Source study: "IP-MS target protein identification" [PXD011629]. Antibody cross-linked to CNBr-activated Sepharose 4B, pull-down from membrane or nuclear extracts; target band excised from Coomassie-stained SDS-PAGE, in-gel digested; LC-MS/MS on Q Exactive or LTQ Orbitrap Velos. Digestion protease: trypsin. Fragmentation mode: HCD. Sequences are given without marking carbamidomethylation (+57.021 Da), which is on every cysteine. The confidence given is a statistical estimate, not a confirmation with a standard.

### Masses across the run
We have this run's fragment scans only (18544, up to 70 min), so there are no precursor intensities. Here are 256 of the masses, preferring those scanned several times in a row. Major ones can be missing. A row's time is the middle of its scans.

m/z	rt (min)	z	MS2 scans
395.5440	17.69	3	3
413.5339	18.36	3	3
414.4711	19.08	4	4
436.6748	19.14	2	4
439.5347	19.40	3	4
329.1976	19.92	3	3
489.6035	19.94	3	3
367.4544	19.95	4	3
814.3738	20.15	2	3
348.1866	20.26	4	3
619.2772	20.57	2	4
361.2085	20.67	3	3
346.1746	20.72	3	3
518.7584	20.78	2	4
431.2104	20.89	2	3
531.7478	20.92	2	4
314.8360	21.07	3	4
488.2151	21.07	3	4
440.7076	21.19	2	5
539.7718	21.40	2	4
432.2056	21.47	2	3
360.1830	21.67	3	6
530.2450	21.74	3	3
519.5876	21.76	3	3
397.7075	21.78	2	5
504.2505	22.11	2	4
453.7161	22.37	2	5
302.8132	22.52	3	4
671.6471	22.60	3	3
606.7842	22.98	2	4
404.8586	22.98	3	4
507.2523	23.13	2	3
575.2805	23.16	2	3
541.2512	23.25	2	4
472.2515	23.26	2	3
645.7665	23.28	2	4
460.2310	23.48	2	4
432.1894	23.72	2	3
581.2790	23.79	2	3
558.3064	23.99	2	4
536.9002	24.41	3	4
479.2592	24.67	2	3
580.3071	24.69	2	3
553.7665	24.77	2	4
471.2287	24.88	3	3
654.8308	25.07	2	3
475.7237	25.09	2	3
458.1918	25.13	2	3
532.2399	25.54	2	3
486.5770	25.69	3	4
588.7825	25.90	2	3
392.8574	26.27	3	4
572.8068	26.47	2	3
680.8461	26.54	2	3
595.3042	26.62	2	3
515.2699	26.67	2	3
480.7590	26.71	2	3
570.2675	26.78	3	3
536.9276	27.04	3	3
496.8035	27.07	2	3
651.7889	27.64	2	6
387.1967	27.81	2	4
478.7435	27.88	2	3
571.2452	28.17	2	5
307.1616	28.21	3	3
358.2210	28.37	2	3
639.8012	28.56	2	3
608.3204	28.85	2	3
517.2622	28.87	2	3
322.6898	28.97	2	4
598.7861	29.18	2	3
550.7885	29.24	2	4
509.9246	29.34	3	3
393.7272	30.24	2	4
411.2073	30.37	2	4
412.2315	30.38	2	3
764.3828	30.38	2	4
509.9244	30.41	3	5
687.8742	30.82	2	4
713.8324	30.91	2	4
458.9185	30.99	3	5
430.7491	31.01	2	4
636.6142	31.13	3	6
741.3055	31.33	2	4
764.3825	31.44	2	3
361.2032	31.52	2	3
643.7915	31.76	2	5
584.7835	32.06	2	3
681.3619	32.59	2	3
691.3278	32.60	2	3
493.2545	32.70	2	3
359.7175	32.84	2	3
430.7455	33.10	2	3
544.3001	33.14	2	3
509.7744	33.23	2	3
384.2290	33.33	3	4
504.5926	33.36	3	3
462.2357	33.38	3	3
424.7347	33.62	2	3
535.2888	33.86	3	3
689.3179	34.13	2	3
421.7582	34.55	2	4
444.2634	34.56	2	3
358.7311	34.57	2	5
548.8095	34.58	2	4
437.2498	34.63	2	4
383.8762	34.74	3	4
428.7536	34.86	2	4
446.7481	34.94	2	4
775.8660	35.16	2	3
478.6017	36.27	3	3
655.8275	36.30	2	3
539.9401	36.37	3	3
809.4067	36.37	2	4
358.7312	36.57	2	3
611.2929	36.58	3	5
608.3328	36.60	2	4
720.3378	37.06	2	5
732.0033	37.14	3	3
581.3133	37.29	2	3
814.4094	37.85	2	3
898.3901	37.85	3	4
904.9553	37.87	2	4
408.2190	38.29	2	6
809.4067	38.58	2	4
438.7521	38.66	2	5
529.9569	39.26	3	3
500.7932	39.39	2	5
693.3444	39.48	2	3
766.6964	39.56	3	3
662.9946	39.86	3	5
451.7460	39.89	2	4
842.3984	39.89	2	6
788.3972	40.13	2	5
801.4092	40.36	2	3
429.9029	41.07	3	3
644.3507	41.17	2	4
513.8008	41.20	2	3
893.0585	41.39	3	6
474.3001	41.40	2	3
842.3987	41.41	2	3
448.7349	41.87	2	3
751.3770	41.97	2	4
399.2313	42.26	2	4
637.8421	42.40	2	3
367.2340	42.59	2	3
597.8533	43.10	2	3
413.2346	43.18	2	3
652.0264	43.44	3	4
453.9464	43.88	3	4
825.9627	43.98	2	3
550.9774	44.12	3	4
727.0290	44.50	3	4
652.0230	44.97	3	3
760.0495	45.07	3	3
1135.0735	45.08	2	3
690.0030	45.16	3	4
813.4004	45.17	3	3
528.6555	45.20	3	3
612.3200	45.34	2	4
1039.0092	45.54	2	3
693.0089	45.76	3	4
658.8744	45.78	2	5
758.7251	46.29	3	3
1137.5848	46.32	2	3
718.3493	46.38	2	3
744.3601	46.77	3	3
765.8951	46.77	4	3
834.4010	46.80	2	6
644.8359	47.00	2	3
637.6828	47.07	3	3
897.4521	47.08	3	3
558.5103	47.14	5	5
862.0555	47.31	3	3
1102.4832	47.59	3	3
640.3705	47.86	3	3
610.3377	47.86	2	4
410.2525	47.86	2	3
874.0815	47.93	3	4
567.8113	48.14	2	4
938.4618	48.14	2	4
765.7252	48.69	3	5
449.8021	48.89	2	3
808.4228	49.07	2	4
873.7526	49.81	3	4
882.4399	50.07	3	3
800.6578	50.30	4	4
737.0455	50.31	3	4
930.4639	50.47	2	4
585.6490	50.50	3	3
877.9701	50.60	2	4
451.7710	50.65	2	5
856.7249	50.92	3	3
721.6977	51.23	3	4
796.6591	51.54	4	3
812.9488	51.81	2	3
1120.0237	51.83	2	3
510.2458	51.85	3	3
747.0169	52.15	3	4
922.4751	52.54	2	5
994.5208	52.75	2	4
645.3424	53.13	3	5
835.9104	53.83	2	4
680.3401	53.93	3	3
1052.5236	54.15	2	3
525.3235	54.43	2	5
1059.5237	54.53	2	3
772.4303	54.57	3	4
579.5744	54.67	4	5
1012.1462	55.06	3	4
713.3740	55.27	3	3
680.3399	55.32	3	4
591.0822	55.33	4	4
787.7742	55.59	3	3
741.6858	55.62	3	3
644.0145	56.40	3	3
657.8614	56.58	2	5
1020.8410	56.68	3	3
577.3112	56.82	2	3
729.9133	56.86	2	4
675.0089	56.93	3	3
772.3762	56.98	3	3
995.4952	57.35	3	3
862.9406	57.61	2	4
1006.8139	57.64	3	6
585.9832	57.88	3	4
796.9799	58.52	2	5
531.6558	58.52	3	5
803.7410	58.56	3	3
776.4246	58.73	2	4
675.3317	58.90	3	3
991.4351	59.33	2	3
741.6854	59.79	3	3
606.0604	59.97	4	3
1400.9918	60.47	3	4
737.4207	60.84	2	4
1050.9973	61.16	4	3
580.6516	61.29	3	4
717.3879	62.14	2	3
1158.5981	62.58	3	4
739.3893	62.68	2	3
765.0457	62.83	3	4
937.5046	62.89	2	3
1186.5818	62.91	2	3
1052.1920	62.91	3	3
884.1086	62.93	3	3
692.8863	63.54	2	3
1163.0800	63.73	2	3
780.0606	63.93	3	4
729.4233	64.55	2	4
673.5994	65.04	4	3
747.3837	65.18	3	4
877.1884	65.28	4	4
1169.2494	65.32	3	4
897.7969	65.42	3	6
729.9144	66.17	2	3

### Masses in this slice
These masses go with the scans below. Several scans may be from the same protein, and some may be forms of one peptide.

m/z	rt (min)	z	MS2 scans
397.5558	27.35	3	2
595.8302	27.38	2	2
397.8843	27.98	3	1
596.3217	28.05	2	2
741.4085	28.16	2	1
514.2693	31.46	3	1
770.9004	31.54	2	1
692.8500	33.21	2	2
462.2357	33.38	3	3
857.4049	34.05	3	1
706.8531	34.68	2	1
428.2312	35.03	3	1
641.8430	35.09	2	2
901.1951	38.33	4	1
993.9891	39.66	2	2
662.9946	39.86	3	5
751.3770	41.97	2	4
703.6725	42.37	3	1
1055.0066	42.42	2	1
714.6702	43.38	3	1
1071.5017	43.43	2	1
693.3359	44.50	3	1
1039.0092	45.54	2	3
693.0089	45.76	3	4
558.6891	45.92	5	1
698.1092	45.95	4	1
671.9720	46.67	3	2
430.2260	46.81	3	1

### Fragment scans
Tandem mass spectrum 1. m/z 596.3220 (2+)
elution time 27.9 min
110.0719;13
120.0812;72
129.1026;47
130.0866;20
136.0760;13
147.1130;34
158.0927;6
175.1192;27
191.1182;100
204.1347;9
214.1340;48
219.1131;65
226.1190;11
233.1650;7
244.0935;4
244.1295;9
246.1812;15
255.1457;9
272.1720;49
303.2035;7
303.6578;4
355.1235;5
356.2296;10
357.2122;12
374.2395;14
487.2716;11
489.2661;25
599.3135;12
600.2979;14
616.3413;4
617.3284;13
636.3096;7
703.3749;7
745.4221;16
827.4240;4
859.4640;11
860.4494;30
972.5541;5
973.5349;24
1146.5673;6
Peaks accounted for:
120.0812 immonium F
129.1026 y1-H2O
130.0866 y1-NH3
147.1130 y1
191.1182 a2
219.1131 b2
244.0935 internal QN(deam)
244.1295 internal DK
246.1812 y2
356.2296 y3-H2O
357.2122 y3-NH3
374.2395 y3
487.2716 y8²⁺
489.2661 y4
600.2979 y5-NH3
617.3284 y5
703.3749 b6
745.4221 y6
860.4494 y7
973.5349 y8
Sequences that fit:
- AFLDKQN(deam)QVK 99%
From: Integrin alpha-4 (ITGA4, P13612, Homo sapiens)

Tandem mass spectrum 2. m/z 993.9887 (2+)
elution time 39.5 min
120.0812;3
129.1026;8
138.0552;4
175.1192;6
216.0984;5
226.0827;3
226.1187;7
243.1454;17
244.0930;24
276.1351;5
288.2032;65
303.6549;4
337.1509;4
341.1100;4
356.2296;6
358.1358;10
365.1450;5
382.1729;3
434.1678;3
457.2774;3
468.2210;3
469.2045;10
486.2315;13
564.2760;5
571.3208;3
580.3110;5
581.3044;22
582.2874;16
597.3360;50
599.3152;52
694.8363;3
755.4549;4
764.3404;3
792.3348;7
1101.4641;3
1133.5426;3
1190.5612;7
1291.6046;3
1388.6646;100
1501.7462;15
Peaks accounted for:
175.1192 y1
216.0984 a2
226.0827 b2-H2O
243.1454 internal NK
244.0930 b2
288.2032 y2
341.1100 b3-NH3
356.2296 internal NKL
358.1358 b3
468.2210 b4-H2O
469.2045 b4-NH3
486.2315 b4
571.3208 a5
580.3110 y5-NH3
581.3044 b5-H2O
582.2874 b5-NH3
597.3360 y5
599.3152 b5
694.8363 y13²⁺
1133.5426 y10
1190.5612 y11
1291.6046 y12
1388.6646 y13
1501.7462 y14
Sequences that fit:
- NENKLPTGGCYGVPPDLR 99%
From: Integrin alpha-4 (ITGA4, P13612, Homo sapiens)

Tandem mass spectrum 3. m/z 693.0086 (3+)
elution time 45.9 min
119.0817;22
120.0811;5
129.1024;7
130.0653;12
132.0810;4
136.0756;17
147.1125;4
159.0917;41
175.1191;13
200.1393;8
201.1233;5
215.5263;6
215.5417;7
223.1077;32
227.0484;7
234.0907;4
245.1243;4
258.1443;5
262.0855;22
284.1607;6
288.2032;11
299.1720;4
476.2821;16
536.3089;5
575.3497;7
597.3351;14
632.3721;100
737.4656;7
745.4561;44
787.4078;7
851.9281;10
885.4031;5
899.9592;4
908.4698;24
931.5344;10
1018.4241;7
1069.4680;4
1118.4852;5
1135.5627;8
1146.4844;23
Peaks accounted for:
159.0917 immonium W
175.1191 y1
201.1233 internal VT
234.0907 a2
245.1243 y2-NH3
258.1443 internal GVT
262.0855 b2
476.2821 y4
575.3497 y5
632.3721 y6
745.4561 y7
787.4078 y13²⁺
851.9281 y14²⁺
899.9592 y15-NH3²⁺
908.4698 y15²⁺
931.5344 y8
1018.4241 b8
1118.4852 a9
1146.4844 b9
Sequences that fit:
- TCLEERDNQWLGVTLSR 99%
From: Integrin alpha-4 (ITGA4, P13612, Homo sapiens)

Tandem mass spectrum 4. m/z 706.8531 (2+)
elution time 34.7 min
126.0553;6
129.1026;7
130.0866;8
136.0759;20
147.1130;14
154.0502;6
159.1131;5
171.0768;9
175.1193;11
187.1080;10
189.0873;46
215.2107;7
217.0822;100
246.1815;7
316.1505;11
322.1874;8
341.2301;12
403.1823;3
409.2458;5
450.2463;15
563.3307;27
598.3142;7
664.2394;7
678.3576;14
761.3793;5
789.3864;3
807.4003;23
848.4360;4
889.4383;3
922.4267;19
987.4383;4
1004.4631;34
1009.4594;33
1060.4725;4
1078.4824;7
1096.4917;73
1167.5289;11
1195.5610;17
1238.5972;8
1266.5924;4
Peaks accounted for:
129.1026 y1-H2O
130.0866 y1-NH3
136.0759 immonium Y
147.1130 y1
246.1815 y2
341.2301 b3
409.2458 y3
598.3142 b5
664.2394 internal PCYQD
761.3793 b6
889.4383 b7
987.4383 b8-NH3
1004.4631 b8
1167.5289 b9
1238.5972 y10-H2O
1266.5924 b10
Sequences that fit:
- RIAPCYQDYVK 99%
From: Integrin alpha-4 (ITGA4, P13612, Homo sapiens)

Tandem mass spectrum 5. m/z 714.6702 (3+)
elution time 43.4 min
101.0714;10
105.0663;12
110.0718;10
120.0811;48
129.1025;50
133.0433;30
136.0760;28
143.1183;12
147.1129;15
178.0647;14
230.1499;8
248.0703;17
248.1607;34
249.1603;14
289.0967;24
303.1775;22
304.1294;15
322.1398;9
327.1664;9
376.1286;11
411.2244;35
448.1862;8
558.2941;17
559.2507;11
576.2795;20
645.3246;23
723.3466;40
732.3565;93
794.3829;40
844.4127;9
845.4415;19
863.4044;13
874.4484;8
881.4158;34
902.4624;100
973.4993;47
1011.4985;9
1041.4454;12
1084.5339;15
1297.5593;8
Peaks accounted for:
101.0714 immonium Q
120.0811 immonium F
129.1025 y1-H2O
133.0433 immonium C(cam)
136.0760 immonium Y
147.1129 y1
230.1499 y2-H2O
248.0703 internal SC
248.1607 y2
289.0967 internal CQ
304.1294 internal SSF-H2O
322.1398 internal SSF
376.1286 internal SCQ
411.2244 y3
448.1862 internal FGEN
558.2941 y4
559.2507 b5-NH3
576.2795 b5
645.3246 y5
723.3466 b6
732.3565 y6
794.3829 b7
845.4415 y7
863.4044 b8-H2O
881.4158 b8
902.4624 y8
973.4993 y9
1041.4454 b9
1084.5339 y10-NH3
1297.5593 b12
Sequences that fit:
- KFGENFASCQAGISSFYTK 99%
From: Integrin alpha-4 (ITGA4, P13612, Homo sapiens)

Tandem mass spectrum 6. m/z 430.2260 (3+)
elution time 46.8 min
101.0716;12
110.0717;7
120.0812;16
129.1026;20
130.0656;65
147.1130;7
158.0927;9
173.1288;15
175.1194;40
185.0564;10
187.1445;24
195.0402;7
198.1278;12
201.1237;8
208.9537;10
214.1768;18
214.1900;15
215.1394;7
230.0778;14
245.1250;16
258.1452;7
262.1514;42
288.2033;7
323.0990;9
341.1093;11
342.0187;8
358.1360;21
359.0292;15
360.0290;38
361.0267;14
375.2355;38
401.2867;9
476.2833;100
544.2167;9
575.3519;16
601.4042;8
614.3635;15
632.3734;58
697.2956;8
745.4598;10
Against scan 3, this peptide measures about 788.35 Da lighter. The peaks in common include scan 3's y1, y4, y5, y6 and y7. Shifted by that mass: that scan's b8 to 230.0778 (b2 here), b9 to 358.1360 (b3 here).
Peaks accounted for:
101.0716 immonium Q
158.0927 y1-NH3
173.1288 internal VT-CO
175.1194 y1
187.1445 internal TL-CO
201.1237 internal VT
215.1394 internal TL
230.0778 b2
245.1250 y2-NH3
258.1452 internal GVT
262.1514 y2
341.1093 b3-NH3
358.1360 b3
375.2355 y3
476.2833 y4
544.2167 b4
575.3519 y5
614.3635 y6-H2O
632.3734 y6
697.2956 b6-NH3
745.4598 y7
Sequences that fit:
- DNQWLGVTLSR 99%
From: Integrin alpha-4 (ITGA4, P13612, Homo sapiens)

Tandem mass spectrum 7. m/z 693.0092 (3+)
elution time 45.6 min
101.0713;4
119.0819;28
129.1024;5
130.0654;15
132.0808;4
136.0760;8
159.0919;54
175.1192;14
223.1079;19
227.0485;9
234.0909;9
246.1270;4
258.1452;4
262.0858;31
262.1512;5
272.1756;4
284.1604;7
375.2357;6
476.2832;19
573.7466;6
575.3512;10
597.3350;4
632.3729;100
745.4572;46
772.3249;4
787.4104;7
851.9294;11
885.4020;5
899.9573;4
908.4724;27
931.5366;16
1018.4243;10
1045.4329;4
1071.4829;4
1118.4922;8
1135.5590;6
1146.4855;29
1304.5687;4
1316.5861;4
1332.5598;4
Same precursor as scan 3 and at about the same time. Shared peaks include scan 3's y4, y5, y6, y7, y8, y13²⁺, y14²⁺ and y15²⁺.
Peaks accounted for:
101.0713 immonium Q
159.0919 immonium W
175.1192 y1
234.0909 a2
258.1452 internal GVT
262.0858 b2
262.1512 y2
375.2357 y3
476.2832 y4
573.7466 b9²⁺
575.3512 y5
632.3729 y6
745.4572 y7
772.3249 b6-NH3
787.4104 y13²⁺
851.9294 y14²⁺
899.9573 y15-NH3²⁺
908.4724 y15²⁺
931.5366 y8
1018.4243 b8
1118.4922 a9
1146.4855 b9
1304.5687 a10
1332.5598 b10
Sequences that fit:
- TCLEERDNQWLGVTLSR 99%
From: Integrin alpha-4 (ITGA4, P13612, Homo sapiens)

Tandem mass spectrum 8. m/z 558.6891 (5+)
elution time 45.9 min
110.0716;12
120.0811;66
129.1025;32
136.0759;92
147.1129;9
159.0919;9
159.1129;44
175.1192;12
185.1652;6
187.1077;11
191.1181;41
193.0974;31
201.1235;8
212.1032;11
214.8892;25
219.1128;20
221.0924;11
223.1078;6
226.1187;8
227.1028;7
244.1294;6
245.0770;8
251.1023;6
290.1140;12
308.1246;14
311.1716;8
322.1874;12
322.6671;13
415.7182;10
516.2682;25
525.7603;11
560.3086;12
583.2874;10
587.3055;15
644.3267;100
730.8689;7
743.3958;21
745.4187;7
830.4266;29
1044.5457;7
Peaks accounted for:
110.0716 immonium H
120.0811 immonium F
136.0759 immonium Y
159.1129 internal SV-CO
175.1192 y1
187.1077 internal SV
191.1181 a2
193.0974 internal GY-CO
219.1128 b2
221.0924 internal GY
223.1078 internal SY-CO
244.1294 internal DK
251.1023 internal SY
290.1140 internal GSY-H2O
308.1246 internal GSY
322.1874 y2
322.6671 y6²⁺
415.7182 y8²⁺
516.2682 y4
525.7603 y10²⁺
587.3055 y5
644.3267 y6
743.3958 y7
830.4266 y8
1044.5457 b9
Sequences that fit:
- AFLDKQNQVKFGSYLGYSVGAGHFR 90%
From: Integrin alpha-4 (ITGA4, P13612, Homo sapiens)

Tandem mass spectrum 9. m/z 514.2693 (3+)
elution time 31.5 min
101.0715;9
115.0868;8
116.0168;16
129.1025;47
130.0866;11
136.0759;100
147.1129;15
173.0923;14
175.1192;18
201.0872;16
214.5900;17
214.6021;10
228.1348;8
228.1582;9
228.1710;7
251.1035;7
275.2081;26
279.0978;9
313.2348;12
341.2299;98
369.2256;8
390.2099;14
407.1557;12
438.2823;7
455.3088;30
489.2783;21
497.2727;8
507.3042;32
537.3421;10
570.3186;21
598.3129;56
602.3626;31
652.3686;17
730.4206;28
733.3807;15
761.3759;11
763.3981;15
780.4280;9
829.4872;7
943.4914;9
Against scan 4, this peptide measures about 128.09 Da heavier. Recurring here: scan 4's b3, b5, b6 and y1. Moved by the same mass: scan 4's y3 to 537.3421 (y4 here).
Peaks accounted for:
101.0715 immonium Q
129.1025 y1-H2O
130.0866 y1-NH3
136.0759 immonium Y
147.1129 y1
228.1710 internal VK
251.1035 internal DY-CO
275.2081 y2
279.0978 internal DY
313.2348 a3
341.2299 b3
407.1557 internal YQD
438.2823 b4
537.3421 y4
570.3186 a5
598.3129 b5
652.3686 y5
733.3807 a6
761.3759 b6
763.3981 y6-NH3
780.4280 y6
943.4914 y7
Sequences that fit:
- RIAPCYQDYVKK 99%
From: Integrin alpha-4 (ITGA4, P13612, Homo sapiens)

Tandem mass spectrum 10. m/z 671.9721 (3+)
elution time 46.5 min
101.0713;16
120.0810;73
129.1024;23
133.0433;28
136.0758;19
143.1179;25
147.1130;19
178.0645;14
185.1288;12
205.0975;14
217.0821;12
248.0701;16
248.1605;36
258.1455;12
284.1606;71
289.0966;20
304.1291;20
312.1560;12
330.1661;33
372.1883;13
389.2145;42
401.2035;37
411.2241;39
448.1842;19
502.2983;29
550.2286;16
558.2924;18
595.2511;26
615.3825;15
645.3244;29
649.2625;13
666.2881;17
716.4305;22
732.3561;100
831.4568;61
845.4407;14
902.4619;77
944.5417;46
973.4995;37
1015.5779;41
Against scan 5, this peptide measures about 128.09 Da lighter. Recurring here: scan 5's y2, y3, y4, y5, y6, y7, y8 and y9. Moved by the same mass: that scan's b5 to 448.1842 (b4 here), b6 to 595.2511 (b5 here), b7 to 666.2881 (b6 here).
Peaks accounted for:
101.0713 immonium Q
120.0810 immonium F
129.1024 y1-H2O
133.0433 immonium C(cam)
136.0758 immonium Y
147.1130 y1
205.0975 b2
248.0701 internal SC
248.1605 y2
258.1455 internal GIS
289.0966 internal CQ
411.2241 y3
448.1842 b4
558.2924 y4
595.2511 b5
645.3244 y5
649.2625 b6-NH3
666.2881 b6
732.3561 y6
845.4407 y7
902.4619 y8
973.4995 y9
Sequences that fit:
- FGENFASCQAGISSFYTK 99%
From: Integrin alpha-4 (ITGA4, P13612, Homo sapiens)

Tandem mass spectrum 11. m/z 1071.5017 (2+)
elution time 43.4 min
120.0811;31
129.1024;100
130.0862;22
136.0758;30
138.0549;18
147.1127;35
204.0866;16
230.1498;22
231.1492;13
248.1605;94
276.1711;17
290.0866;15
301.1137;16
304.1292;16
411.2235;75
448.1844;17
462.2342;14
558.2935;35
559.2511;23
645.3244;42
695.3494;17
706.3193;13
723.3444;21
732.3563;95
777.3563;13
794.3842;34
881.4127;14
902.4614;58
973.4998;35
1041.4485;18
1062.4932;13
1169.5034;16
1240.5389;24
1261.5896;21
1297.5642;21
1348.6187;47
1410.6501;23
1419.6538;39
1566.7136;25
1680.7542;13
The same neutral mass as scan 5, in a different charge state and at about the same time. Shared peaks include that scan's y1, y2, y3, y4, y5, y6, y8 and y9.
Peaks accounted for:
120.0811 immonium F
129.1024 y1-H2O
130.0862 y1-NH3
136.0758 immonium Y
147.1127 y1
230.1498 y2-H2O
248.1605 y2
276.1711 b2
301.1137 internal GEN
411.2235 y3
448.1844 internal FGEN
462.2342 b4
558.2935 y4
559.2511 b5-NH3
645.3244 y5
695.3494 a6
706.3193 b6-NH3
723.3444 b6
732.3563 y6
777.3563 b7-NH3
794.3842 b7
881.4127 b8
902.4614 y8
973.4998 y9
1041.4485 b9
1062.4932 p-H2O²⁺
1169.5034 b10
1240.5389 b11
1261.5896 y11
1297.5642 b12
1348.6187 y12
1410.6501 b13
1419.6538 y13
1566.7136 y14
1680.7542 y15
Sequences that fit:
- KFGENFASCQAGISSFYTK 99%
From: Integrin alpha-4 (ITGA4, P13612, Homo sapiens)

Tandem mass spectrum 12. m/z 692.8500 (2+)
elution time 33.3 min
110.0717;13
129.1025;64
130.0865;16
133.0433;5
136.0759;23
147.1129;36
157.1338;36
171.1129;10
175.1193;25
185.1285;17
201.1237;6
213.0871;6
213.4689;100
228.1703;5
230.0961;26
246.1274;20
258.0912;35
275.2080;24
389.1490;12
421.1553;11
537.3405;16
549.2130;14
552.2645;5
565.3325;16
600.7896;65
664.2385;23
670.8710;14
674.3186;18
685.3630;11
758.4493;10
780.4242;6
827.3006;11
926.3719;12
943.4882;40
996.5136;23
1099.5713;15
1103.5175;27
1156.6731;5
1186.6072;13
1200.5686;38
Relative to scan 9, this peptide measures about 156.10 Da lighter. Recurring here: scan 9's y1, y2, y4, y6 and y7. Moved by the same mass: that scan's b3 to 185.1285 (b2 here).
Peaks accounted for:
129.1025 y1-H2O
130.0865 y1-NH3
133.0433 immonium C(cam)
136.0759 immonium Y
147.1129 y1
157.1338 a2
185.1285 b2
228.1703 internal VK
230.0961 internal PC-CO
258.0912 internal PC
275.2080 y2
421.1553 internal PCY
537.3405 y4
549.2130 internal PCYQ
552.2645 y8²⁺
600.7896 y9²⁺
664.2385 internal PCYQD
780.4242 y6
827.3006 internal PCYQDY
943.4882 y7
1103.5175 y8
1200.5686 y9
Sequences that fit:
- IAPCYQDYVKK 99%
From: Integrin alpha-4 (ITGA4, P13612, Homo sapiens)

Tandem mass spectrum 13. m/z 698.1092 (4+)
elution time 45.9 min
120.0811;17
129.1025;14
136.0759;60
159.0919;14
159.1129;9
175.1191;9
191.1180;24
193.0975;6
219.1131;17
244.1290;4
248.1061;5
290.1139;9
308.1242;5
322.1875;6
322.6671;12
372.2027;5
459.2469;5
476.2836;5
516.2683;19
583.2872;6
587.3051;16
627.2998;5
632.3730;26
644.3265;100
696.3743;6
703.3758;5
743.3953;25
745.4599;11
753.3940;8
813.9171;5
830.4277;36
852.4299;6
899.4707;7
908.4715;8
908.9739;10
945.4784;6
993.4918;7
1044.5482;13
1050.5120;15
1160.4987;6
Same neutral mass as scan 8, in a different charge state and at about the same time. Shared peaks include scan 8's y1, y2, y4, y5, y6, y6²⁺, y7 and y8.
Peaks accounted for:
120.0811 immonium F
136.0759 immonium Y
175.1191 y1
191.1180 a2
219.1131 b2
244.1290 internal DK
290.1139 internal GSY-H2O
308.1242 internal GSY
322.1875 y2
322.6671 y6²⁺
372.2027 y7²⁺
459.2469 y3
516.2683 y4
587.3051 y5
627.2998 y6-NH3
644.3265 y6
703.3758 b6
743.3953 y7
813.9171 b14²⁺
830.4277 y8
945.4784 b8
993.4918 y9
1044.5482 b9
1050.5120 y10
Sequences that fit:
- AFLDKQNQVKFGSYLGYSVGAGHFR 99%
From: Integrin alpha-4 (ITGA4, P13612, Homo sapiens)

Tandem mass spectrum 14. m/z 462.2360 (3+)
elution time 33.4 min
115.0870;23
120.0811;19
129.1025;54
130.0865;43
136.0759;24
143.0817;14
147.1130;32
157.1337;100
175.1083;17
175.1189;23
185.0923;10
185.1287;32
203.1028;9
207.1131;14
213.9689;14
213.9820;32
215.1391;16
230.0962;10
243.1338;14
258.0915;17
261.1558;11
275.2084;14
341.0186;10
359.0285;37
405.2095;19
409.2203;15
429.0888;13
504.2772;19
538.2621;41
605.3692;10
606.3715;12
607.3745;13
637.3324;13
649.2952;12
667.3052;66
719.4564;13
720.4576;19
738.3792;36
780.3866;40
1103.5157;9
Same neutral mass as scan 12, in a different charge state and at about the same time. Recurring here: that scan's b2, y1, y2 and y8.
Peaks accounted for:
129.1025 y1-H2O
130.0865 y1-NH3
136.0759 immonium Y
147.1130 y1
157.1337 a2
185.1287 b2
275.2084 y2
1103.5157 y8
Sequences that fit:
- IAPCYQDYVKK 90%
From: Integrin alpha-4 (ITGA4, P13612, Homo sapiens)

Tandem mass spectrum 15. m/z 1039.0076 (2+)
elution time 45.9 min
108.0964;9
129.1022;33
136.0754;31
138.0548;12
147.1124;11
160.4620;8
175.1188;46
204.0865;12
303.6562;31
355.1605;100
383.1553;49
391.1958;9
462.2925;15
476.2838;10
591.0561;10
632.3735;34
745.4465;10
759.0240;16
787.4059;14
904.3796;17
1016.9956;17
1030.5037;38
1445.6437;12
The same neutral mass as scan 3, in a different charge state and at about the same time. Recurring here: that scan's y1, y4, y6, y7 and y13²⁺.
Peaks accounted for:
175.1188 y1
476.2838 y4
632.3735 y6
745.4465 y7
787.4059 y13²⁺
904.3796 b7
1030.5037 p-NH3²⁺
1445.6437 b11
Sequences that fit:
- TCLEERDNQWLGVTLSR 90%
From: Integrin alpha-4 (ITGA4, P13612, Homo sapiens)

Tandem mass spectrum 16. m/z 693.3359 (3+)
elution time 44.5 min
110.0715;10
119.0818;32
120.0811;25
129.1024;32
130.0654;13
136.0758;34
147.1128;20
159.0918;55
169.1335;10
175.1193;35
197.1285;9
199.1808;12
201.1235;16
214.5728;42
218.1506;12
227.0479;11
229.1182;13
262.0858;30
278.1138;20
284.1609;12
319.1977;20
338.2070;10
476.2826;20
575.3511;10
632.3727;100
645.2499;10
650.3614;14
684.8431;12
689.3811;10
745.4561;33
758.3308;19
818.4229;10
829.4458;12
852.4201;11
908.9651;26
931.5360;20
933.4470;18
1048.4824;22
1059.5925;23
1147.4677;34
Against scan 7, the neutral mass is about 0.98 Da heavier. Shared peaks include scan 7's b2, y1, y4, y5, y6, y7 and y8. Shifted by that mass, divided by the ion's charge: scan 7's b9 to 1147.4677, y14²⁺ to 852.4201, y15²⁺ to 908.9651.
Peaks accounted for:
159.0918 immonium W
175.1193 y1
201.1235 internal VT
262.0858 b2
476.2826 y4
575.3511 y5
632.3727 y6
745.4561 y7
852.4201 y14²⁺
908.9651 y15²⁺
931.5360 y8
1059.5925 y9
1147.4677 b9
Sequences that fit:
- TCLEERDN(deam)QWLGVTLSR 85%
- TCLEERDNQ(deam)WLGVTLSR 10%
From: Integrin alpha-4 (ITGA4, P13612, Homo sapiens)

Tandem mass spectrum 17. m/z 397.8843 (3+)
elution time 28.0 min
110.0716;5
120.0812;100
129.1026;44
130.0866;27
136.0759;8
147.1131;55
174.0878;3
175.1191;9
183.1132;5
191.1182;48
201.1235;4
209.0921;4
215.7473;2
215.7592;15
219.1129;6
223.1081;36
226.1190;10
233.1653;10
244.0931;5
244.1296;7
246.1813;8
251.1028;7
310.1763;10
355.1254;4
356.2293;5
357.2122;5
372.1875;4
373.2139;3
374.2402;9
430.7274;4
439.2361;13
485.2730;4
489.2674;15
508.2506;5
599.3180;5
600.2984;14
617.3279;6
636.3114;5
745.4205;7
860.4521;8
Same neutral mass as scan 1, in a different charge state and at about the same time. Shared peaks include scan 1's b2, y1, y2, y3, y4, y5, y6 and y7.
Peaks accounted for:
120.0812 immonium F
129.1026 y1-H2O
130.0866 y1-NH3
147.1131 y1
191.1182 a2
219.1129 b2
244.0931 internal QN(deam)
244.1296 internal DK
246.1813 y2
356.2293 y3-H2O
357.2122 y3-NH3
372.1875 internal DKQ
373.2139 y6²⁺
374.2402 y3
430.7274 y7²⁺
485.2730 internal LDKQ
489.2674 y4
600.2984 y5-NH3
617.3279 y5
745.4205 y6
860.4521 y7
Sequences that fit:
- AFLDKQN(deam)QVK 99%
From: Integrin alpha-4 (ITGA4, P13612, Homo sapiens)

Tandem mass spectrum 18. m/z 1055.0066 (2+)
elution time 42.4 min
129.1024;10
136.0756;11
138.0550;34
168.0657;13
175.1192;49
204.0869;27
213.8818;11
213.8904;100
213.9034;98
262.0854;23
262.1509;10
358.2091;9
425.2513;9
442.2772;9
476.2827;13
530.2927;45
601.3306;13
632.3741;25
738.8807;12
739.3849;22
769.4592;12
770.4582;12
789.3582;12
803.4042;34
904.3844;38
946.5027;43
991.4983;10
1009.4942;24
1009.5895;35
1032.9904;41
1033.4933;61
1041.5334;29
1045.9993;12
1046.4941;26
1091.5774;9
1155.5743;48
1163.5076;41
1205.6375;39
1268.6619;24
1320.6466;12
Against scan 7, this peptide measures about 31.99 Da heavier. Recurring here: that scan's b2, y1, y2, y4 and y6. Shifted by that mass, divided by the ion's charge: that scan's y13²⁺ to 803.4042.
Peaks accounted for:
175.1192 y1
262.0854 b2
262.1509 y2
358.2091 y3-NH3
476.2827 y4
632.3741 y6
738.8807 y12²⁺
739.3849 y12²⁺+i
789.3582 b6
803.4042 y13²⁺
904.3844 b7
946.5027 y8-NH3
1045.9993 p-H2O²⁺
1046.4941 p-NH3²⁺
1091.5774 y9
1205.6375 y10
1320.6466 y11
Sequences that fit:
- TCLEERDNQW(diox)LGVTLSR 85%
From: Integrin alpha-4 (ITGA4, P13612, Homo sapiens)

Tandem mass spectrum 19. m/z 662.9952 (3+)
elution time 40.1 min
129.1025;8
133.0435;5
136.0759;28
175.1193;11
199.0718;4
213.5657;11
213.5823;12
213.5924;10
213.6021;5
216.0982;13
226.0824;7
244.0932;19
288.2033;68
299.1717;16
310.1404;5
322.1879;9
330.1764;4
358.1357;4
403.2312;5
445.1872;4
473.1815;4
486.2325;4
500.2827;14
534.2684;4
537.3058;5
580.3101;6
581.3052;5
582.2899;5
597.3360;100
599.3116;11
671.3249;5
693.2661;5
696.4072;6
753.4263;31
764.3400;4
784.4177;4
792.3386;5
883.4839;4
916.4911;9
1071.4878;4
The same neutral mass as scan 2, in a different charge state. Shared peaks include scan 2's b2, b3, b4, b5, y1, y2 and y5.
Peaks accounted for:
133.0435 immonium C(cam)
136.0759 immonium Y
175.1193 y1
216.0982 a2
226.0824 b2-H2O
244.0932 b2
288.2033 y2
299.1717 y5²⁺
310.1404 internal PPD
358.1357 b3
403.2312 y3
473.1815 internal PTGGC
486.2325 b4
500.2827 y4
580.3101 y5-NH3
581.3052 b5-H2O
582.2899 b5-NH3
597.3360 y5
599.3116 b5
696.4072 y6
753.4263 y7
916.4911 y8
1071.4878 b10
Sequences that fit:
- NENKLPTGGCYGVPPDLR 99%
From: Integrin alpha-4 (ITGA4, P13612, Homo sapiens)

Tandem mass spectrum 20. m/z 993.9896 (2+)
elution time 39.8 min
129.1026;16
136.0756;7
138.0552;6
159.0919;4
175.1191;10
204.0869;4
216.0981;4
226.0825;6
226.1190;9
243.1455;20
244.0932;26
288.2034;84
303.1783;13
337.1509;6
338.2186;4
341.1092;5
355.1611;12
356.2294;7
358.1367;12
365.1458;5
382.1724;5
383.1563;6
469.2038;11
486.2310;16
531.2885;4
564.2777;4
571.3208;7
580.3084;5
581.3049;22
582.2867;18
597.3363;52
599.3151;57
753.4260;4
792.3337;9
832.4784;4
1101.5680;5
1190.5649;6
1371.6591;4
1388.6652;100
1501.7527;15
Same neutral mass as scan 19, in a different charge state and at about the same time. Shared peaks include scan 19's b2, b3, b4, b5, y1, y2, y5 and y7.
Peaks accounted for:
136.0756 immonium Y
175.1191 y1
216.0981 a2
226.0825 b2-H2O
243.1455 internal NK
244.0932 b2
288.2034 y2
341.1092 b3-NH3
356.2294 internal NKL
358.1367 b3
469.2038 b4-NH3
486.2310 b4
571.3208 a5
580.3084 y5-NH3
581.3049 b5-H2O
582.2867 b5-NH3
597.3363 y5
599.3151 b5
753.4260 y7
1190.5649 y11
1388.6652 y13
1501.7527 y14
Sequences that fit:
- NENKLPTGGCYGVPPDLR 99%
From: Integrin alpha-4 (ITGA4, P13612, Homo sapiens)

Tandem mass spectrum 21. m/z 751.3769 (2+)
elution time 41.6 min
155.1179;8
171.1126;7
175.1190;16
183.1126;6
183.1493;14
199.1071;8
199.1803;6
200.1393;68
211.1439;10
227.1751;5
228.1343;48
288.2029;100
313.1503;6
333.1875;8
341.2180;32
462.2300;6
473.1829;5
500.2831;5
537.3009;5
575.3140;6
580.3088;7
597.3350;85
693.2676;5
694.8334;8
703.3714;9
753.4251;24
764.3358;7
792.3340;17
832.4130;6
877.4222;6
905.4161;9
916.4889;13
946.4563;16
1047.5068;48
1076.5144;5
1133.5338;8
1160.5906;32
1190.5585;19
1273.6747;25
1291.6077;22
Against scan 2, this peptide measures about 485.22 Da lighter. The peaks in common include that scan's y1, y2, y5, y10, y11, y12 and y13²⁺.
Peaks accounted for:
171.1126 internal PT-CO
175.1190 y1
183.1493 a2
199.1071 internal PT
211.1439 b2
288.2029 y2
313.1503 internal PTGG
473.1829 internal PTGGC
500.2831 y4
580.3088 y5-NH3
597.3350 y5
694.8334 y13²⁺
753.4251 y7
877.4222 a9
905.4161 b9
916.4889 y8
1076.5144 y9
1133.5338 y10
1190.5585 y11
1291.6077 y12
Sequences that fit:
- LPTGGCYGVPPDLR 99%
From: Integrin alpha-4 (ITGA4, P13612, Homo sapiens)
Another precursor seems to contribute: NILLTNEQLESAR [z=2] - b2 228.1343, y3 333.1875, b3 341.2180, y4 462.2300, y5 575.3140, y6 703.3714, y7 832.4130, y8 946.4563, y9 1047.5068, y10 1160.5906, y11 1273.6747

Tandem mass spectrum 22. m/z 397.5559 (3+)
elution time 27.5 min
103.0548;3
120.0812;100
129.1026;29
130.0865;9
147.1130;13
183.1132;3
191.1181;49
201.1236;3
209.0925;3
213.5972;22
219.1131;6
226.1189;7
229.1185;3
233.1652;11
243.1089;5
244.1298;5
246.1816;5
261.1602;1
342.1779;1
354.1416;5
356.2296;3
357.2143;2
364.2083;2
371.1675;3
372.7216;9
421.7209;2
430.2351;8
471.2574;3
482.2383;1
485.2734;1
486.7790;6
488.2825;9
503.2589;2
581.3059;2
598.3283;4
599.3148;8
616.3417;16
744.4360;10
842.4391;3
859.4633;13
Compared with scan 1, the neutral mass is about 0.98 Da lighter. Shared peaks include scan 1's b2, y1 and y2. Moved by the same mass, divided by the ion's charge: scan 1's y4 to 488.2825, y5 to 616.3417, y6 to 744.4360, y7 to 859.4633, y8²⁺ to 486.7790.
Peaks accounted for:
120.0812 immonium F
129.1026 y1-H2O
130.0865 y1-NH3
147.1130 y1
191.1181 a2
201.1236 internal LD-CO
219.1131 b2
229.1185 internal LD
233.1652 internal FL-CO
243.1089 internal QN
244.1298 internal DK
246.1816 y2
261.1602 internal FL
342.1779 internal NQV
356.2296 y3-H2O
357.2143 y3-NH3
364.2083 y6-NH3²⁺
371.1675 internal QNQ
372.7216 y6²⁺
421.7209 y7-NH3²⁺
430.2351 y7²⁺
471.2574 y4-NH3
485.2734 internal LDKQ
486.7790 y8²⁺
488.2825 y4
599.3148 y5-NH3
616.3417 y5
744.4360 y6
842.4391 y7-NH3
859.4633 y7
Sequences that fit:
- AFLDKQNQVK 99%
From: Integrin alpha-4 (ITGA4, P13612, Homo sapiens)

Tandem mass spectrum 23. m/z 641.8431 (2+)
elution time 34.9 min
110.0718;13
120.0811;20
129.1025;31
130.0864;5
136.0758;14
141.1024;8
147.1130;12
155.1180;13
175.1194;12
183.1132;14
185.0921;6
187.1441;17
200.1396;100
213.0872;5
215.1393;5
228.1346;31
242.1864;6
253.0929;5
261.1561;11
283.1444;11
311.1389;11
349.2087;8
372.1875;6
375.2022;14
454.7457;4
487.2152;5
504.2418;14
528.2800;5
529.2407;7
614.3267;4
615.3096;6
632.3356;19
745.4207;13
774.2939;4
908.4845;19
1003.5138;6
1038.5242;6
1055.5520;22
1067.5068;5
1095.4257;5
Peaks accounted for:
120.0811 immonium F
129.1025 y1-H2O
130.0864 y1-NH3
136.0758 immonium Y
147.1130 y1
200.1396 a2
228.1346 b2
242.1864 internal IK
261.1561 y2
283.1444 internal FY-CO
311.1389 internal FY
372.1875 y3-H2O
375.2022 b3
454.7457 y7²⁺
487.2152 y4-NH3
504.2418 y4
528.2800 y8²⁺
614.3267 y5-H2O
615.3096 y5-NH3
632.3356 y5
745.4207 y6
908.4845 y7
1038.5242 y8-NH3
1055.5520 y8
Sequences that fit:
- NIFYIKNENK 99%
From: Integrin alpha-4 (ITGA4, P13612, Homo sapiens)

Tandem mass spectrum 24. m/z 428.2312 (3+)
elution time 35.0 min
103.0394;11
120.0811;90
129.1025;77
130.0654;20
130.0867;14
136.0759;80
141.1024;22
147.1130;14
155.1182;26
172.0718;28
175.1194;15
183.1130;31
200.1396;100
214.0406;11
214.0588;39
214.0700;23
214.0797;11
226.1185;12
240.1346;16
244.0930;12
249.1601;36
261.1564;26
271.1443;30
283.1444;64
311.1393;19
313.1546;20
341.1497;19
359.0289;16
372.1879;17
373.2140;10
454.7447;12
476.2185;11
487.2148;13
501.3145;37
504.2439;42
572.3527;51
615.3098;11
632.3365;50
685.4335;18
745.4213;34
Same neutral mass as scan 23, at another charge and at about the same time. The peaks in common include that scan's y1, y2, y4, y5, y6 and y7²⁺.
Peaks accounted for:
120.0811 immonium F
129.1025 y1-H2O
130.0867 y1-NH3
136.0759 immonium Y
147.1130 y1
200.1396 a2
244.0930 internal NE
261.1564 y2
283.1444 internal FY-CO
311.1393 internal FY
372.1879 y3-H2O
373.2140 y6²⁺
454.7447 y7²⁺
487.2148 y4-NH3
504.2439 y4
615.3098 y5-NH3
632.3365 y5
745.4213 y6
Sequences that fit:
- NIFYIKNENK 99%
From: Integrin alpha-4 (ITGA4, P13612, Homo sapiens)

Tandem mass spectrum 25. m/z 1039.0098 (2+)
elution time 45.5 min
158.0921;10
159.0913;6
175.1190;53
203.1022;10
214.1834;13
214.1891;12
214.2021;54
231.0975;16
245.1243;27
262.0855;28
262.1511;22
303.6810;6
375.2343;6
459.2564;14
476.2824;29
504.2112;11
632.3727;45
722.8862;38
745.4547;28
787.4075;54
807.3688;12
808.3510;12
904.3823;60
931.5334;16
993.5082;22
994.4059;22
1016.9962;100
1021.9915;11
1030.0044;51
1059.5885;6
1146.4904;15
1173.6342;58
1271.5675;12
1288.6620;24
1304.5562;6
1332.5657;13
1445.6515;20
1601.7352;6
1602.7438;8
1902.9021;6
The same neutral mass as scan 7, at another charge and at about the same time. Shared peaks include that scan's y1, y2, y3, y4, y6, y7, y8 and y13²⁺.
Peaks accounted for:
158.0921 y1-NH3
159.0913 immonium W
175.1190 y1
245.1243 y2-NH3
262.0855 b2
262.1511 y2
375.2343 y3
459.2564 y4-NH3
476.2824 y4
504.2112 b4
632.3727 y6
722.8862 y12²⁺
745.4547 y7
787.4075 y13²⁺
904.3823 b7
931.5334 y8
1030.0044 p-H2O²⁺
1059.5885 y9
1146.4904 b9
1173.6342 y10
1288.6620 y11
1332.5657 b10
1445.6515 b11
1601.7352 b13
1602.7438 b13+i
1902.9021 b16
Sequences that fit:
- TCLEERDNQWLGVTLSR 99%
From: Integrin alpha-4 (ITGA4, P13612, Homo sapiens)

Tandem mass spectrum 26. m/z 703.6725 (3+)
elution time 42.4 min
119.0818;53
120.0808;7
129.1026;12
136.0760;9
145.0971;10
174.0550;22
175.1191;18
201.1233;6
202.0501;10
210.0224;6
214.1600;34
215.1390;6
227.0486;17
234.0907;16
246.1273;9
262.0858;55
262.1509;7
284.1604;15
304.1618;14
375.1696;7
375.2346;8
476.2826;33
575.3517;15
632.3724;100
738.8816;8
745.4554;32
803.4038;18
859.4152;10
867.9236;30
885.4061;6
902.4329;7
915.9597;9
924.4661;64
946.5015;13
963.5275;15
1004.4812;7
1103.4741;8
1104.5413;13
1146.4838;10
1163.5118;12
Same neutral mass as scan 18, at another charge and at about the same time. Recurring here: scan 18's b2, y1, y2, y4, y6, y12²⁺ and y13²⁺.
Peaks accounted for:
175.1191 y1
201.1233 internal VT
215.1390 internal TL
234.0907 a2
262.0858 b2
262.1509 y2
375.1696 b3
375.2346 y3
476.2826 y4
575.3517 y5
632.3724 y6
738.8816 y12²⁺
745.4554 y7
803.4038 y13²⁺
859.4152 y14-NH3²⁺
867.9236 y14²⁺
915.9597 y15-NH3²⁺
924.4661 y15²⁺
946.5015 y8-NH3
963.5275 y8
1004.4812 y16²⁺
1146.4838 b9
Sequences that fit:
- TCLEERDNQW(diox)LGVTLSR 90%
From: Integrin alpha-4 (ITGA4, P13612, Homo sapiens)

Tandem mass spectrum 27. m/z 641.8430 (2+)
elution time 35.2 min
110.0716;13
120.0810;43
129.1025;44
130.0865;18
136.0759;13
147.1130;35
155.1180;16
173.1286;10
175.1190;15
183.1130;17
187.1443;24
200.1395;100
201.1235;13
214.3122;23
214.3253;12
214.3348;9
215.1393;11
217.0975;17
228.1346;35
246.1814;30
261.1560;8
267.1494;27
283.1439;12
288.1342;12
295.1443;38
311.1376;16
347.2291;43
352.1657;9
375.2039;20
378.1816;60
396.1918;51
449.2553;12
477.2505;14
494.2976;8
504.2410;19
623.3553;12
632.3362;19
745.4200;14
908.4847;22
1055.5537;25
Same precursor as scan 23 and at about the same time. The peaks in common include scan 23's b3, y1, y2, y4, y5, y6, y7 and y8.
Peaks accounted for:
120.0810 immonium F
129.1025 y1-H2O
130.0865 y1-NH3
136.0759 immonium Y
147.1130 y1
200.1395 a2
228.1346 b2
261.1560 y2
375.2039 b3
504.2410 y4
632.3362 y5
745.4200 y6
908.4847 y7
1055.5537 y8
Sequences that fit:
- NIFYIKNENK 99%
From: Integrin alpha-4 (ITGA4, P13612, Homo sapiens)

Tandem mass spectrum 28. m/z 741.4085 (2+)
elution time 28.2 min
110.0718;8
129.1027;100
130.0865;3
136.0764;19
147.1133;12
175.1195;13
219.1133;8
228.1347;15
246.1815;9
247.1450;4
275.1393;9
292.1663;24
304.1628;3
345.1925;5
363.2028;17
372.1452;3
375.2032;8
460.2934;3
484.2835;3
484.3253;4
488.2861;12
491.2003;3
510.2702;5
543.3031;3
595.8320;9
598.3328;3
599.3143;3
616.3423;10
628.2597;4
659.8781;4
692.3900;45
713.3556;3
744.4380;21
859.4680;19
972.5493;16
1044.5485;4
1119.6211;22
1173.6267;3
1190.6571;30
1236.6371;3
Relative to scan 22, this peptide measures about 291.16 Da heavier. Shared peaks include that scan's y1, y2, y4, y5, y6 and y7. Moved by the same mass: that scan's b2 to 510.2702 (b4 here).
Peaks accounted for:
129.1027 y1-H2O
130.0865 y1-NH3
136.0764 immonium Y
147.1133 y1
219.1133 internal AF
228.1347 internal QV
246.1815 y2
275.1393 b2-NH3
292.1663 b2
345.1925 b3-H2O
363.2028 b3
460.2934 internal KAFL
488.2861 y4
510.2702 b4
595.8320 y10²⁺
599.3143 y5-NH3
616.3423 y5
659.8781 y11²⁺
744.4380 y6
859.4680 y7
972.5493 y8
1119.6211 y9
1173.6267 y10-NH3
1190.6571 y10
1236.6371 b10
Sequences that fit:
- YKAFLDKQNQVK 99%
From: Integrin alpha-4 (ITGA4, P13612, Homo sapiens)

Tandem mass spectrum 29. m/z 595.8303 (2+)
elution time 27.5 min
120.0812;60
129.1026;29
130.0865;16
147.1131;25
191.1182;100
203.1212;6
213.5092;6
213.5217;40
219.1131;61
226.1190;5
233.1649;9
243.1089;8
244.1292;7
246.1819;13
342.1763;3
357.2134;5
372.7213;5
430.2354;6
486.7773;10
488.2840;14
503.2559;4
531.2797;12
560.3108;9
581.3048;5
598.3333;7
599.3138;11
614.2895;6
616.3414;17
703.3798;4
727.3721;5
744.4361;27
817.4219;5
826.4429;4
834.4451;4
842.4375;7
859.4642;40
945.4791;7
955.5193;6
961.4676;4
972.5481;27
Same neutral mass as scan 22, at another charge and at about the same time. The peaks in common include scan 22's y2, y4, y5, y6, y6²⁺, y7, y7²⁺ and y8²⁺.
Peaks accounted for:
120.0812 immonium F
129.1026 y1-H2O
130.0865 y1-NH3
147.1131 y1
191.1182 a2
219.1131 b2
243.1089 internal QN
244.1292 internal DK
246.1819 y2
342.1763 internal NQV
357.2134 y3-NH3
372.7213 y6²⁺
430.2354 y7²⁺
486.7773 y8²⁺
488.2840 y4
560.3108 y9²⁺
599.3138 y5-NH3
616.3414 y5
703.3798 b6
744.4361 y6
817.4219 b7
842.4375 y7-NH3
859.4642 y7
945.4791 b8
955.5193 y8-NH3
972.5481 y8
Sequences that fit:
- AFLDKQNQVK 99%
From: Integrin alpha-4 (ITGA4, P13612, Homo sapiens)

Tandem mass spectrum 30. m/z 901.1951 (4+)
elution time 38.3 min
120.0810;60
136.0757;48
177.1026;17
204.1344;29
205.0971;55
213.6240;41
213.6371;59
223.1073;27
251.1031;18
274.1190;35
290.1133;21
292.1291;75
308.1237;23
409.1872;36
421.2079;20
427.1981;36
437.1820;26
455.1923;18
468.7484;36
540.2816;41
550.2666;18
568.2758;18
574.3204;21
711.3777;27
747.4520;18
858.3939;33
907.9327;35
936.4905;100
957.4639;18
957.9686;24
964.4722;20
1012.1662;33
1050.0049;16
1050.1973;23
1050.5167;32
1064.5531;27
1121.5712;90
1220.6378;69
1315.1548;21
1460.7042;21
Peaks accounted for:
120.0810 immonium F
136.0757 immonium Y
177.1026 a2
204.1344 y2
205.0971 b2
223.1073 internal SY-CO
251.1031 internal SY
274.1190 b3-H2O
290.1133 internal GSY-H2O
292.1291 b3
308.1237 internal GSY
421.2079 internal GSYL
427.1981 a4
437.1820 b4-H2O
455.1923 b4
468.7484 y8²⁺
540.2816 a5
550.2666 b5-H2O
568.2758 b5
574.3204 y5
711.3777 y6
907.9327 b17²⁺
936.4905 y8
964.4722 b28³⁺
1012.1662 y29³⁺
1064.5531 y10
1121.5712 y11
1220.6378 y12
Sequences that fit:
- FGSYLGYSVGAGHFRSQHTTEVVGGAPQHEQIGK 90%
From: Integrin alpha-4 (ITGA4, P13612, Homo sapiens)

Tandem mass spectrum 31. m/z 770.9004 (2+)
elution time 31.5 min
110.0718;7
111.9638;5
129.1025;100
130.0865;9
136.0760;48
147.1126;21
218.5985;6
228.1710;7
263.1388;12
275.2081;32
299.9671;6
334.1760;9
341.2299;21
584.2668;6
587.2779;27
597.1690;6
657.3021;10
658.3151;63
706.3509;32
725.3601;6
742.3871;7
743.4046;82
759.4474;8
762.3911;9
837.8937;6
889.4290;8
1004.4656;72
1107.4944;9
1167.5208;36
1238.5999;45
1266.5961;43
Same neutral mass as scan 9, at another charge and at about the same time. Shared peaks include that scan's b3, y1 and y2.
Peaks accounted for:
129.1025 y1-H2O
130.0865 y1-NH3
136.0760 immonium Y
147.1126 y1
228.1710 internal VK
263.1388 internal YV
275.2081 y2
341.2299 b3
584.2668 b9²⁺
762.3911 p-NH3²⁺
889.4290 b7
1004.4656 b8
1167.5208 b9
1238.5999 a10
1266.5961 b10
Sequences that fit:
- RIAPCYQDYVKK 99%
From: Integrin alpha-4 (ITGA4, P13612, Homo sapiens)

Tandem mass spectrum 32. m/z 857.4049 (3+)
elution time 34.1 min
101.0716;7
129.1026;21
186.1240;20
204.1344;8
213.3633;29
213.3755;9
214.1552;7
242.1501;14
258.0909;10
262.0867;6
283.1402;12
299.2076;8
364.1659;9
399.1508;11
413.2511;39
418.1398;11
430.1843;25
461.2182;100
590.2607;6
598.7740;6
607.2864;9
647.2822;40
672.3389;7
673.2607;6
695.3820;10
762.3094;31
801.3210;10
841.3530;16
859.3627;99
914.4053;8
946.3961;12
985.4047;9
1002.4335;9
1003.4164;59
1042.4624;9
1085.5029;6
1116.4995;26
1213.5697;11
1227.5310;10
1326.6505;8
Peaks accounted for:
101.0716 immonium Q
129.1026 y1-H2O
186.1240 y2-H2O
204.1344 y2
214.1552 internal QL-CO
242.1501 internal QL
258.0909 internal PC
262.0867 internal TC
283.1402 internal PGQ
299.2076 b3
364.1659 y3
399.1508 internal PN(deam)GE
413.2511 b4
418.1398 internal CEQ
430.1843 y8²⁺
461.2182 y4
590.2607 y5
598.7740 b11-NH3²⁺
607.2864 b11²⁺
647.2822 y6
673.2607 internal PGQTCE
695.3820 b7
762.3094 y7
841.3530 y8-H2O
859.3627 y8
946.3961 y9
985.4047 y10-H2O
1003.4164 y10
1085.5029 b10
1116.4995 y11
1213.5697 b11
1227.5310 y12-NH3
1326.6505 b12
Sequences that fit:
- IGKNPGQTCEQLQLGSPN(deam)GEPCGK 99%
From: Integrin alpha-4 (ITGA4, P13612, Homo sapiens)

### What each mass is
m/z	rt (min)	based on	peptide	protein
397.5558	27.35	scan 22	AFLDKQNQVK	ITGA4
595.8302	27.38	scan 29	AFLDKQNQVK	ITGA4
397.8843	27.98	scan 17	AFLDKQN(deam)QVK	ITGA4
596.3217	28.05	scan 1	AFLDKQN(deam)QVK	ITGA4
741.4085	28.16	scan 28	YKAFLDKQNQVK	ITGA4
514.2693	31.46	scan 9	RIAPCYQDYVKK	ITGA4
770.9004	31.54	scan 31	RIAPCYQDYVKK	ITGA4
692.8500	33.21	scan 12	IAPCYQDYVKK	ITGA4
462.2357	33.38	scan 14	IAPCYQDYVKK	ITGA4
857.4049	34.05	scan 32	IGKNPGQTCEQLQLGSPN(deam)GEPCGK	ITGA4
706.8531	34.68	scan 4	RIAPCYQDYVK	ITGA4
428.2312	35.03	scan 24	NIFYIKNENK	ITGA4
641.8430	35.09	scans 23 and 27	NIFYIKNENK	ITGA4
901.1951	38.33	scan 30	FGSYLGYSVGAGHFRSQHTTEVVGGAPQHEQIGK	ITGA4
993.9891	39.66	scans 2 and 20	NENKLPTGGCYGVPPDLR	ITGA4
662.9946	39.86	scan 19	NENKLPTGGCYGVPPDLR	ITGA4
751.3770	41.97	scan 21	LPTGGCYGVPPDLR	ITGA4
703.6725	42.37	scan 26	TCLEERDNQW(diox)LGVTLSR	ITGA4
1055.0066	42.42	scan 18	TCLEERDNQW(diox)LGVTLSR	ITGA4
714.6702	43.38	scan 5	KFGENFASCQAGISSFYTK	ITGA4
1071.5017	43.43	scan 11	KFGENFASCQAGISSFYTK	ITGA4
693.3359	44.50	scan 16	TCLEERDN(deam)QWLGVTLSR (site uncertain)	ITGA4
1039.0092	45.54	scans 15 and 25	TCLEERDNQWLGVTLSR	ITGA4
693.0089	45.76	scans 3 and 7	TCLEERDNQWLGVTLSR	ITGA4
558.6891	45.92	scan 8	AFLDKQNQVKFGSYLGYSVGAGHFR	ITGA4
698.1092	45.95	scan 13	AFLDKQNQVKFGSYLGYSVGAGHFR	ITGA4
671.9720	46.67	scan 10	FGENFASCQAGISSFYTK	ITGA4
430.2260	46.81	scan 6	DNQWLGVTLSR	ITGA4

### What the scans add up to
- Scans 1, 2, 3, 4, 5, 6, 7, 8, 9, 10, 11, 12, 13, 14, 15, 16, 17, 18, 19, 20, 21, 22, 23, 24, 25, 26, 27, 28, 29, 30, 31 and 32: 15 peptides of Integrin alpha-4 (ITGA4, P13612, Homo sapiens). These scans cover residues 93-133, 150-173, 179-208 and 235-280 of its 1032 residues.